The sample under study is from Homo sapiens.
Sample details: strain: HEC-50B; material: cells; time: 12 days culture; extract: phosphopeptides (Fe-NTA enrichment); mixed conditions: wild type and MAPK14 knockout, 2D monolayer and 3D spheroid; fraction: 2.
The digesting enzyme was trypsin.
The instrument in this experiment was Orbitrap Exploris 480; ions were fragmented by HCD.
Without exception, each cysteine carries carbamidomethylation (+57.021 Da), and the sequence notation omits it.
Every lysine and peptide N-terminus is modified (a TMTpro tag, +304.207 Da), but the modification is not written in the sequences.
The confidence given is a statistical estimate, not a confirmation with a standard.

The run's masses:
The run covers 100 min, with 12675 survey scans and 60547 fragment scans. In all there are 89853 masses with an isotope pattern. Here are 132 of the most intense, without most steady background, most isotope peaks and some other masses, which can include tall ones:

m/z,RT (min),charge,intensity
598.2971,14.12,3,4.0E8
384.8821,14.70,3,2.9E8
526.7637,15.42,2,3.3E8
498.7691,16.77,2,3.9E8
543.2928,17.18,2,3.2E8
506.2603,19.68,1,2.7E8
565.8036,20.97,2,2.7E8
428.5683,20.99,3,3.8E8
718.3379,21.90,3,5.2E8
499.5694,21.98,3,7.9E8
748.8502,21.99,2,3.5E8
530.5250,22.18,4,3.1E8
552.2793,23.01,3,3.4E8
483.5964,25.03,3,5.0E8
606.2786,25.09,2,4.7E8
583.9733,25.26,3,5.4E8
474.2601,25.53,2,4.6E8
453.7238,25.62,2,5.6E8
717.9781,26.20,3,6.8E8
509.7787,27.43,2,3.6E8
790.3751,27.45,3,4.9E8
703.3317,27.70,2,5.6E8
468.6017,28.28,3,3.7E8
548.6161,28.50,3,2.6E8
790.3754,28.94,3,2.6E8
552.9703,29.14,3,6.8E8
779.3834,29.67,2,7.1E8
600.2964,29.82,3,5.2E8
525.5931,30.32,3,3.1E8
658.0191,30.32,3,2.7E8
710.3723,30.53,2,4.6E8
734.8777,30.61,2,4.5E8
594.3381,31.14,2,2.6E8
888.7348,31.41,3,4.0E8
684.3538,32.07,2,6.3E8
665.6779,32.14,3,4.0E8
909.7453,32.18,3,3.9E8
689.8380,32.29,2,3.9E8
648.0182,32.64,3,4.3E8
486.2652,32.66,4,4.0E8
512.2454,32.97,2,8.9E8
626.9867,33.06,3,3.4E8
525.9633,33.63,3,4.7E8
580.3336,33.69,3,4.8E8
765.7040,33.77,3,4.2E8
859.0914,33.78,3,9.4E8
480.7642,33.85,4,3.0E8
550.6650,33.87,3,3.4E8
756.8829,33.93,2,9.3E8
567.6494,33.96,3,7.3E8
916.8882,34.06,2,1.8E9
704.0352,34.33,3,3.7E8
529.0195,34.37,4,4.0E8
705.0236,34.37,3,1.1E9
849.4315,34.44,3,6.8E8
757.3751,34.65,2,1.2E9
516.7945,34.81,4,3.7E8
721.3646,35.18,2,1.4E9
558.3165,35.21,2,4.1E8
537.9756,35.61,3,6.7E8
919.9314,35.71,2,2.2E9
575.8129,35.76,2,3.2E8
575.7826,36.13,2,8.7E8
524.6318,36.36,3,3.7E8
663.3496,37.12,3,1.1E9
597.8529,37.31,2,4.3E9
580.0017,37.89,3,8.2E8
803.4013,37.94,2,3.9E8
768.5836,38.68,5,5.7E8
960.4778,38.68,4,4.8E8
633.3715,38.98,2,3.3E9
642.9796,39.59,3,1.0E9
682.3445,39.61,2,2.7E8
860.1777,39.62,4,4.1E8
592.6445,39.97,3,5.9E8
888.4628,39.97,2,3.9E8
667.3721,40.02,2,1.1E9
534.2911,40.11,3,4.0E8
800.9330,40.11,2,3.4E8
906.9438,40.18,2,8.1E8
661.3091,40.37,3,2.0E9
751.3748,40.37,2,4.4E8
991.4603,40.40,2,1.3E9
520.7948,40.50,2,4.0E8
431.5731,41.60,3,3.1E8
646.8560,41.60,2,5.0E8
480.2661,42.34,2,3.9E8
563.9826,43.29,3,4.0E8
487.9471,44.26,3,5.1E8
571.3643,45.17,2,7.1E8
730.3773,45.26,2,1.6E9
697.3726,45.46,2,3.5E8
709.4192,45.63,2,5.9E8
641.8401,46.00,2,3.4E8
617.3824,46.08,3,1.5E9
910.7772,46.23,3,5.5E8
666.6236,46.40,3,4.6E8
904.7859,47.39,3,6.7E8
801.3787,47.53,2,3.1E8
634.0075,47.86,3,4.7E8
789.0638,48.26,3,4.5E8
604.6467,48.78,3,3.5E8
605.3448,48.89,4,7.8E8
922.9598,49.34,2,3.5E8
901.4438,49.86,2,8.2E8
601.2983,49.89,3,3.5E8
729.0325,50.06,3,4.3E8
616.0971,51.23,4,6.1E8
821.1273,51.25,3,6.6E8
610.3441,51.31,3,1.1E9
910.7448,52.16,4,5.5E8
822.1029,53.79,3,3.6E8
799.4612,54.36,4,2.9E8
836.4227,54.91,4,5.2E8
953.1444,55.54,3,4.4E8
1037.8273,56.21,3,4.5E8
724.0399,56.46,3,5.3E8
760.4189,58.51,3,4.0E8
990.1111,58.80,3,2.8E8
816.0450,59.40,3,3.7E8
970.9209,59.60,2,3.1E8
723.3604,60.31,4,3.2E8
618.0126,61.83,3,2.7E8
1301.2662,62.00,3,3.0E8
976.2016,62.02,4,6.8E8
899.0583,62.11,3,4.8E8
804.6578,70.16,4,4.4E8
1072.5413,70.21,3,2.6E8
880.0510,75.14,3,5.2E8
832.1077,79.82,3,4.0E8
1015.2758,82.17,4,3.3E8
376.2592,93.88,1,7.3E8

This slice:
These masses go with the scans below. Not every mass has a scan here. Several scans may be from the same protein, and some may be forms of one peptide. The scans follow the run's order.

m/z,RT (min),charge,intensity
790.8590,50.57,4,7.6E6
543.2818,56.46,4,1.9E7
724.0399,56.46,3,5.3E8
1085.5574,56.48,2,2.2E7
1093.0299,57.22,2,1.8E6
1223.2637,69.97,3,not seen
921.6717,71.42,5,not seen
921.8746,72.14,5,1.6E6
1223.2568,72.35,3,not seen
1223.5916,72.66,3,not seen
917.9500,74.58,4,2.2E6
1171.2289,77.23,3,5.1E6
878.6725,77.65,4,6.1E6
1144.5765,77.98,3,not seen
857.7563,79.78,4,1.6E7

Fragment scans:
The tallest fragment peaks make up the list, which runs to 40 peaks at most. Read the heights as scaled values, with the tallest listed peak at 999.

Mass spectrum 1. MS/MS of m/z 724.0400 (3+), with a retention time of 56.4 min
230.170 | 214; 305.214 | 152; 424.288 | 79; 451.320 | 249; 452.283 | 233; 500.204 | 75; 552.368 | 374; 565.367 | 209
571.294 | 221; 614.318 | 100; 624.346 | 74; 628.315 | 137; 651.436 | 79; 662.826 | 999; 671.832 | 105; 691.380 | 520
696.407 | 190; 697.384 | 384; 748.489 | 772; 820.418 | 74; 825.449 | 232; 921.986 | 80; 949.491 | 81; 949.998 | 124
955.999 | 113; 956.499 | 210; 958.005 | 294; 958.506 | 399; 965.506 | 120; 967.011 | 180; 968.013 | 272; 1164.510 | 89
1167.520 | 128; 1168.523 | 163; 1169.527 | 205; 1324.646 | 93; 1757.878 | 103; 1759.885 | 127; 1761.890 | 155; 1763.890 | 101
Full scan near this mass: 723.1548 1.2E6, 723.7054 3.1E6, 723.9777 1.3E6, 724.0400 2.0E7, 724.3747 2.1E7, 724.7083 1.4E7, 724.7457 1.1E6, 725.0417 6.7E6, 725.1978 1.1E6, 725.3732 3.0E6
Identified fragments:
  451.320 y1
  552.368 y2
  651.436 y3
  748.489 y4
  452.283 b1
  565.367 b2
  696.407 b3
  825.449 b4
  571.294 b6(2+)
  628.315 b7(2+)
  624.346 y8-98(2+)
  1324.646 b8-98
  662.826 b8-98(2+)
  424.288 a1
  691.380 precursor-98(3+)
  305.214 cleaved tag
Candidate peptides: {"FLMECRNS(ph)PVTK": "high, 99%"}

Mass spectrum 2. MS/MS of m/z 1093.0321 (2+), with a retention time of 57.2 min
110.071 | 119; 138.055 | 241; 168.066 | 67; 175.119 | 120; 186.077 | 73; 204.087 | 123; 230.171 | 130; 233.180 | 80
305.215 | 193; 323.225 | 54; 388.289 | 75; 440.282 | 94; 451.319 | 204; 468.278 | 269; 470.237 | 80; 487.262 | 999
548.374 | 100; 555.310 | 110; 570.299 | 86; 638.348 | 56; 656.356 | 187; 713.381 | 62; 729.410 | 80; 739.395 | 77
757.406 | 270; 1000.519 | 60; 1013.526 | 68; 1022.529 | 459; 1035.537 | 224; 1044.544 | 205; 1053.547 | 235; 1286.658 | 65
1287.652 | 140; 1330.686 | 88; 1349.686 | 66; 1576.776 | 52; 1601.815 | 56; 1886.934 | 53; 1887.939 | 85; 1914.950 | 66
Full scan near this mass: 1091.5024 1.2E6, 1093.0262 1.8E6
Identified fragments:
  175.119 y1
  487.262 y5
  468.278 b1
  555.310 b2
  656.356 b3
  757.406 b4
  470.237 y5-17
  570.299 y6-98
  1330.686 y14-98
  638.348 b3-18
  739.395 b4-18
  440.282 a1
  729.410 a4
  305.215 cleaved tag
Candidate peptides: {"YSTTPGGTLFSTT(ph)PGGTR": "medium, 80%"}

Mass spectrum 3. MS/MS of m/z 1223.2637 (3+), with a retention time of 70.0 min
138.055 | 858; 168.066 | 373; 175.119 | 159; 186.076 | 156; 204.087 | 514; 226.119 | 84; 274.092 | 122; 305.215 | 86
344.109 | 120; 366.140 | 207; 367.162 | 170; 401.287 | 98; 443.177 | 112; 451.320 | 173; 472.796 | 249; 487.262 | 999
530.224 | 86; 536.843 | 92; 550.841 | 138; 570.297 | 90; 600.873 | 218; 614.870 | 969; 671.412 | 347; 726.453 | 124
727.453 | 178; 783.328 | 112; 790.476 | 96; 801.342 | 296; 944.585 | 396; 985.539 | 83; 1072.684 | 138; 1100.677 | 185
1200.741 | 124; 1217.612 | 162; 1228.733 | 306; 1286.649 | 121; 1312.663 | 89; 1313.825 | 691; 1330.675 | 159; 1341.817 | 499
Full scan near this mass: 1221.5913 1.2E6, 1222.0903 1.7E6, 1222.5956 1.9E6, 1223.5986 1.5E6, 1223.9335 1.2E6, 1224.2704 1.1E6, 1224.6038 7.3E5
Identified fragments:
  175.119 y1
  487.262 y5
  944.585 b6
  472.796 b6(2+)
  1100.677 b8
  550.841 b8(2+)
  1228.733 b9
  614.870 b9(2+)
  1341.817 b10
  671.412 b10(2+)
  570.297 y6-98
  1330.675 y14-98
  1217.612 b21-17(2+)
  1072.684 a8
  1200.741 a9
  1313.825 a10
  367.162 int(PPGD)
  530.224 int(PPGDY)
  305.215 cleaved tag
Candidate peptides: {"RVVLGDGVQLPPGDYSTT(ph)PGGTLFSTT(ph)PGGTR": "very low, 35%", "RVVLGDGVQLPPGDYS(ph)TTPGGTLFSTT(ph)PGGTR": "very low, 25%", "RVVLGDGVQLPPGDYST(ph)TPGGTLFSTT(ph)PGGTR": "very low, 10%", "RVVLGDGVQLPPGDY(ph)STTPGGTLFSTT(ph)PGGTR": "very low, 10%"}

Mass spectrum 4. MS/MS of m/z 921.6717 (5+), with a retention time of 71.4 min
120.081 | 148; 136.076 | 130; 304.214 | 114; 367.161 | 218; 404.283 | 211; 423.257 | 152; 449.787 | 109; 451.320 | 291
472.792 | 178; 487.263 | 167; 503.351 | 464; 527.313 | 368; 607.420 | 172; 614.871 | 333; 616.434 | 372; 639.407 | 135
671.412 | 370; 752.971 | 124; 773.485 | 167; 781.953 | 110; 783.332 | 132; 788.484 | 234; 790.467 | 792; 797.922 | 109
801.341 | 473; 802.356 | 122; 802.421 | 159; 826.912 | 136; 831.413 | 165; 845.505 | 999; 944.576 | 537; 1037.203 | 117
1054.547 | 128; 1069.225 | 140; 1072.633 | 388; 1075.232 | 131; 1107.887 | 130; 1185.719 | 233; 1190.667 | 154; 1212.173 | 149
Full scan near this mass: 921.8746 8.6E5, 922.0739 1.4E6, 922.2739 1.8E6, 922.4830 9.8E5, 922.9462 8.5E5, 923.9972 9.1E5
Identified fragments:
  451.320 y1
  607.420 y2
  304.214 y2(2+)
  790.467 y11(2+)
  527.313 y11(3+)
  404.283 b1
  503.351 b2
  616.434 b3
  788.484 b5
  845.505 b6
  944.576 b7
  1072.633 b8
  1185.719 b9
  781.953 y11-17(2+)
  1212.173 y20-98(2+)
  367.161 int(PPGD)
  120.081 immonium F
  136.076 immonium Y
Candidate peptides: {"VVLGDGVQLPPGDYSTT(ph)PGGTLFSTT(ph)PGGTRIIYDRK": "very low, 25%", "VVLGDGVQLPPGDYSTT(ph)PGGTLFS(ph)TTPGGTRIIYDRK": "very low, 10%", "VVLGDGVQLPPGDYS(ph)TTPGGTLFSTT(ph)PGGTRIIYDRK": "very low, 10%", "VVLGDGVQLPPGDYSTT(ph)PGGT(ph)LFSTTPGGTRIIYDRK": "very low, 5%"}

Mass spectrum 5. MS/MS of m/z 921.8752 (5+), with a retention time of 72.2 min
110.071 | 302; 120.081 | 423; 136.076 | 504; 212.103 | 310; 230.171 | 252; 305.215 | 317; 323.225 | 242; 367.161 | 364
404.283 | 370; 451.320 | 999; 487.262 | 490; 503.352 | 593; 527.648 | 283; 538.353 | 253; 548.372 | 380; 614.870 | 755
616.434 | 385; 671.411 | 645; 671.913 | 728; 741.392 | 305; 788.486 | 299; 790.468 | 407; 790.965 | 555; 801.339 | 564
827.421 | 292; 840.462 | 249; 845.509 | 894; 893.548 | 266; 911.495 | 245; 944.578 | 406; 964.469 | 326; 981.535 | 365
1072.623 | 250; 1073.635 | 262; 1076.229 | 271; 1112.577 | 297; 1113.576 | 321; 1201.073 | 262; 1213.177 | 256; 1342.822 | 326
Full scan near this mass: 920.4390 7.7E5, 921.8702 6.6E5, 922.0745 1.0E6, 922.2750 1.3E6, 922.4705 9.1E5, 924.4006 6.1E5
Identified fragments:
  451.320 y1
  790.468 y11(2+)
  404.283 b1
  503.352 b2
  616.434 b3
  788.486 b5
  845.509 b6
  944.578 b7
  1072.623 b8
  212.103 int(PGG)
  367.161 int(PPGD)
  120.081 immonium F
  136.076 immonium Y
  305.215 cleaved tag
  790.965 y11(2+) 13C
  1073.635 b8 13C
Candidate peptides: {"VVLGDGVQLPPGDYSTT(ph)PGGTLFSTT(ph)PGGTRIIYDRK at M+1": "very low, 10%", "VVLGDGVQLPPGDYS(ph)TT(ph)PGGTLFSTTPGGTRIIYDRK at M+1": "very low, 5%", "VVLGDGVQLPPGDYS(ph)TTPGGTLFSTT(ph)PGGTRIIYDRK at M+1": "very low, 5%", "VVLGDGVQLPPGDYSTTPGGTLFS(ph)TT(ph)PGGTRIIYDRK at M+1": "very low, 5%"}

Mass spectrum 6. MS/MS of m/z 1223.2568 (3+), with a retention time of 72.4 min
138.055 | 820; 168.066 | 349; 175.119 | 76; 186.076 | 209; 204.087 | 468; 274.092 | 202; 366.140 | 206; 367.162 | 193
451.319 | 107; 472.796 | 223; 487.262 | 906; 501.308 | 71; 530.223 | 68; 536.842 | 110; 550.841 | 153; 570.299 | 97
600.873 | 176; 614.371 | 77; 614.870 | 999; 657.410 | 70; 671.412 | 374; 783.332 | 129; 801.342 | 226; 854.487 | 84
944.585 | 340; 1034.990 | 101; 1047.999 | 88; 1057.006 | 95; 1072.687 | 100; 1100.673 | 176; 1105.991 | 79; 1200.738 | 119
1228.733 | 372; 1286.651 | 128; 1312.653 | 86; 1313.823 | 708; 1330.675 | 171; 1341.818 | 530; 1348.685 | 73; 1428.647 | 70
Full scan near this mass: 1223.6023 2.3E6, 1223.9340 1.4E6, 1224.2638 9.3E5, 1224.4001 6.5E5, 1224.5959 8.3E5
Identified fragments:
  175.119 y1
  487.262 y5
  1428.647 y14
  944.585 b6
  472.796 b6(2+)
  501.308 b7(2+)
  1100.673 b8
  550.841 b8(2+)
  1228.733 b9
  614.870 b9(2+)
  1341.818 b10
  671.412 b10(2+)
  854.487 b14(2+)
  570.299 y6-98
  1330.675 y14-98
  1072.687 a8
  1200.738 a9
  1313.823 a10
  367.162 int(PPGD)
  530.223 int(PPGDY)
Candidate peptides: {"RVVLGDGVQLPPGDYSTT(ph)PGGTLFSTT(ph)PGGTR": "low, 40%", "RVVLGDGVQLPPGDYS(ph)TTPGGTLFSTT(ph)PGGTR": "very low, 20%", "RVVLGDGVQLPPGDY(ph)STTPGGTLFSTT(ph)PGGTR": "very low, 5%", "RVVLGDGVQLPPGDYST(ph)TPGGTLFSTT(ph)PGGTR": "very low, 5%"}

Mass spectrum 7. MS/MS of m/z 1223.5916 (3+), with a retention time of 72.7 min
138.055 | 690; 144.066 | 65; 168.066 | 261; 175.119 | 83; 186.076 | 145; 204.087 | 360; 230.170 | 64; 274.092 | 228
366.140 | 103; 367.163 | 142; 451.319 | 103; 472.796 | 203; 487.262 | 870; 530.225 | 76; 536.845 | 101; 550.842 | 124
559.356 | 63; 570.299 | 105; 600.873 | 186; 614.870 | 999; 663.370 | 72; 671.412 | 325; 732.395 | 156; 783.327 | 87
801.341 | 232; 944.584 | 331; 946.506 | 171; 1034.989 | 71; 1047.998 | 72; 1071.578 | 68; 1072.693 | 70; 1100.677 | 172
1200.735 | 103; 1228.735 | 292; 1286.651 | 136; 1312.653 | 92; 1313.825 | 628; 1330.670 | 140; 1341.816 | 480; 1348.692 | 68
Identified fragments:
  175.119 y1
  487.262 y5
  944.584 b6
  472.796 b6(2+)
  1100.677 b8
  550.842 b8(2+)
  1228.735 b9
  614.870 b9(2+)
  1341.816 b10
  671.412 b10(2+)
  570.299 y6-98
  1330.670 y14-98
  1071.578 b18-98(2+)
  1200.735 a9
  1313.825 a10
  367.163 int(PPGD)
  530.225 int(PPGDY)
Candidate peptides: {"RVVLGDGVQLPPGDYSTT(ph)PGGTLFSTT(ph)PGGTR at M+1": "low, 40%", "RVVLGDGVQLPPGDYS(ph)TTPGGTLFSTT(ph)PGGTR at M+1": "very low, 30%", "RVVLGDGVQLPPGDYST(ph)TPGGTLFSTT(ph)PGGTR at M+1": "very low, 10%"}

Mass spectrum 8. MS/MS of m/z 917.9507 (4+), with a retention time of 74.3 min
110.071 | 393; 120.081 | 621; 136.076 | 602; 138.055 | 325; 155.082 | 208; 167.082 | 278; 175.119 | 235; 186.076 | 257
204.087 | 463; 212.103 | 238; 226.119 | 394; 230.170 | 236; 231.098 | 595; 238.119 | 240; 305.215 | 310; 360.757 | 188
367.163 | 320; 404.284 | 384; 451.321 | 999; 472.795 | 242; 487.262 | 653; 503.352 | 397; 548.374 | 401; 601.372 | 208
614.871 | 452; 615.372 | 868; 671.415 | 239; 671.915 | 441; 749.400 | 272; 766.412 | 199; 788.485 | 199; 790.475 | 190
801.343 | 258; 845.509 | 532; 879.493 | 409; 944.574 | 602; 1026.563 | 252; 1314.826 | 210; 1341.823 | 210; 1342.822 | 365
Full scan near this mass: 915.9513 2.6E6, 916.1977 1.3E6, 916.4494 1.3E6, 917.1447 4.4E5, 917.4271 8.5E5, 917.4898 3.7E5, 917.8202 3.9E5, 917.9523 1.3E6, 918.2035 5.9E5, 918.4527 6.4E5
Identified fragments: -
Candidate peptides: no confident match

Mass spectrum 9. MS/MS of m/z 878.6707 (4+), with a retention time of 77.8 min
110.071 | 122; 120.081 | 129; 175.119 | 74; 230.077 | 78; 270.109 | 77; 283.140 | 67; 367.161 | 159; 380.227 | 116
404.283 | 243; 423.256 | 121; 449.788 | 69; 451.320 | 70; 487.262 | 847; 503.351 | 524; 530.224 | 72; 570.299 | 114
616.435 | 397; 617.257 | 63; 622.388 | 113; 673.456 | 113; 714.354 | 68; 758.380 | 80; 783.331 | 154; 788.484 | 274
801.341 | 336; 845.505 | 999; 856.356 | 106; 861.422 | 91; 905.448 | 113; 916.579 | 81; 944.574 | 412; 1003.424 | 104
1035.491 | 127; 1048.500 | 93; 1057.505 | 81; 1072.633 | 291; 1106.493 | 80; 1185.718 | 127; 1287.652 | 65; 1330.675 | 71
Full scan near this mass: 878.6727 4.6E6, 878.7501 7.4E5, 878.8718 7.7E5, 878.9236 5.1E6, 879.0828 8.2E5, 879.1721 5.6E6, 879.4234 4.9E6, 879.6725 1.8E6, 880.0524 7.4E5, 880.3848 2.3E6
Identified fragments:
  175.119 y1
  487.262 y5
  856.356 y8
  1003.424 y9
  404.283 b1
  503.351 b2
  616.435 b3
  673.456 b4
  788.484 b5
  845.505 b6
  944.574 b7
  1072.633 b8
  1185.718 b9
  570.299 y6-98
  758.380 y8-98
  905.448 y9-98
  1330.675 y14-98
  916.579 a7
  230.077 int(GDG)
  270.109 int(PGD)
  367.161 int(PPGD)
  530.224 int(PPGDY)
  617.257 int(PPGDYS)
  120.081 immonium F
Candidate peptides: {"VVLGDGVQLPPGDYSTT(ph)PGGTLFSTT(ph)PGGTR": "low, 55%", "VVLGDGVQLPPGDYS(ph)TTPGGTLFSTT(ph)PGGTR": "very low, 15%", "VVLGDGVQLPPGDYST(ph)TPGGTLFSTT(ph)PGGTR": "very low, 10%", "VVLGDGVQLPPGDY(ph)STTPGGTLFSTT(ph)PGGTR": "very low, 5%"}

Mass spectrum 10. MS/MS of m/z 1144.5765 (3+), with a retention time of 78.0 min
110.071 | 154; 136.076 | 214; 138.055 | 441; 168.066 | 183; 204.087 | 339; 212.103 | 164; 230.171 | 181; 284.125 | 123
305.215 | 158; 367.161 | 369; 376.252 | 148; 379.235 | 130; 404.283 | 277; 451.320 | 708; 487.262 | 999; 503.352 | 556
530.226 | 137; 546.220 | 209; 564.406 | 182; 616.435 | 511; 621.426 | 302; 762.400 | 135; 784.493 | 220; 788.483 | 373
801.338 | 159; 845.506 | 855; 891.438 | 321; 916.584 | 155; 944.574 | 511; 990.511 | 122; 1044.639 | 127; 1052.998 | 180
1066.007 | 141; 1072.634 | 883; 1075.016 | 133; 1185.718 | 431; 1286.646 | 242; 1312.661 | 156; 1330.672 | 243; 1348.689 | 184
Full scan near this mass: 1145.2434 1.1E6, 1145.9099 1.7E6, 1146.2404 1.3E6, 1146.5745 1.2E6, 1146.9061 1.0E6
Identified fragments:
  487.262 y5
  1348.689 y14
  404.283 b1
  503.352 b2
  616.435 b3
  788.483 b5
  845.506 b6
  944.574 b7
  1072.634 b8
  1185.718 b9
  1330.672 y14-18
  1075.016 y22-98(2+)
  916.584 a7
  1044.639 a8
  212.103 int(PGG)
  367.161 int(PPGD)
  530.226 int(PPGDY)
  136.076 immonium Y
  305.215 cleaved tag
Candidate peptides: {"VVLGDGVQLPPGDYSTT(ph)PGGTLFSTTPGGTR": "very low, 25%", "VVLGDGVQLPPGDYSTTPGGTLFSTT(ph)PGGTR": "very low, 20%", "VVLGDGVQLPPGDYSTTPGGTLFS(ph)TTPGGTR": "very low, 15%", "VVLGDGVQLPPGDYS(ph)TTPGGTLFSTTPGGTR": "very low, 10%"}

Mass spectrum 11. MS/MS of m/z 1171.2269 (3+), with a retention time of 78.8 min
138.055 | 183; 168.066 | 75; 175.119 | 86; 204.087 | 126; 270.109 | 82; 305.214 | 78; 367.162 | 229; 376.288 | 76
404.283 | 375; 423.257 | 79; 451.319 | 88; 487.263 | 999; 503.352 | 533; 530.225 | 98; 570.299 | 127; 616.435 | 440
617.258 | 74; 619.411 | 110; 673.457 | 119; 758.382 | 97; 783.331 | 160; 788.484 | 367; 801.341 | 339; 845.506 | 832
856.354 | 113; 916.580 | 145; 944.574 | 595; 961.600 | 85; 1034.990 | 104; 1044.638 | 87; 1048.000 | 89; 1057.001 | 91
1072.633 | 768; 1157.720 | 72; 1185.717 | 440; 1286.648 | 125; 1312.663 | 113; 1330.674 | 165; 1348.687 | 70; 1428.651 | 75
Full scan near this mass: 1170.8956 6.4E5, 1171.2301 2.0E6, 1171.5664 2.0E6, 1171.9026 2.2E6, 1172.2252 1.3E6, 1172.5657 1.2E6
Identified fragments:
  175.119 y1
  487.263 y5
  856.354 y8
  1428.651 y14
  404.283 b1
  503.352 b2
  616.435 b3
  673.457 b4
  788.484 b5
  845.506 b6
  944.574 b7
  1072.633 b8
  1185.717 b9
  570.299 y6-98
  758.382 y8-98
  1330.674 y14-98
  376.288 a1
  916.580 a7
  1044.638 a8
  1157.720 a9
  270.109 int(PGD)
  367.162 int(PPGD)
  530.225 int(PPGDY)
  617.258 int(PPGDYS)
  305.214 cleaved tag
Candidate peptides: {"VVLGDGVQLPPGDYSTT(ph)PGGTLFSTT(ph)PGGTR": "low, 45%", "VVLGDGVQLPPGDYS(ph)TTPGGTLFSTT(ph)PGGTR": "very low, 20%", "VVLGDGVQLPPGDY(ph)STTPGGTLFSTT(ph)PGGTR": "very low, 10%", "VVLGDGVQLPPGDYST(ph)TPGGTLFSTT(ph)PGGTR": "very low, 10%"}

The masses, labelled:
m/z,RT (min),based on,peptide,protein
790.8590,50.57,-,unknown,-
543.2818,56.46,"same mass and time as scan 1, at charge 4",FLMECRNS(ph)PVTK,EIF4EBP1
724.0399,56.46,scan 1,FLMECRNS(ph)PVTK,EIF4EBP1
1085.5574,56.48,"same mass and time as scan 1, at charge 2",FLMECRNS(ph)PVTK,EIF4EBP1
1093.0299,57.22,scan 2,YSTTPGGTLFSTT(ph)PGGTR (uncertain),"EIF4EBP1, if the peptide is right"
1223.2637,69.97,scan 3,RVVLGDGVQLPPGDYSTT(ph)PGGTLFSTT(ph)PGGTR (only a guess),"EIF4EBP1, if the peptide is right"
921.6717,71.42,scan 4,VVLGDGVQLPPGDYSTT(ph)PGGTLFSTT(ph)PGGTRIIYDRK (only a guess),"EIF4EBP1, if the peptide is right"
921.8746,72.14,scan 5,VVLGDGVQLPPGDYSTT(ph)PGGTLFSTT(ph)PGGTRIIYDRK at M+1 (only a guess),"EIF4EBP1, if the peptide is right"
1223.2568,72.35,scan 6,RVVLGDGVQLPPGDYSTT(ph)PGGTLFSTT(ph)PGGTR (only a guess),"EIF4EBP1, if the peptide is right"
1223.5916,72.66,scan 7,RVVLGDGVQLPPGDYSTT(ph)PGGTLFSTT(ph)PGGTR at M+1 (only a guess),"EIF4EBP1, if the peptide is right"
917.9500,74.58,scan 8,unknown,-
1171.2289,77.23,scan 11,VVLGDGVQLPPGDYSTT(ph)PGGTLFSTT(ph)PGGTR (site uncertain),EIF4EBP1
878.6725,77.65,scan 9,VVLGDGVQLPPGDYSTT(ph)PGGTLFSTT(ph)PGGTR (site uncertain),EIF4EBP1
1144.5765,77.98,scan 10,VVLGDGVQLPPGDYSTT(ph)PGGTLFSTTPGGTR (only a guess),"EIF4EBP1, if the peptide is right"
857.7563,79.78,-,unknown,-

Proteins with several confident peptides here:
- Scans 1, 9 and 11: 2 peptides of Eukaryotic translation initiation factor 4E-binding protein 1 (EIF4EBP1, Q13541). These scans cover residues 21-51 and 58-69 of its 118 residues. Scans 2, 3, 4, 5, 6, 7 and 10 may belong here too.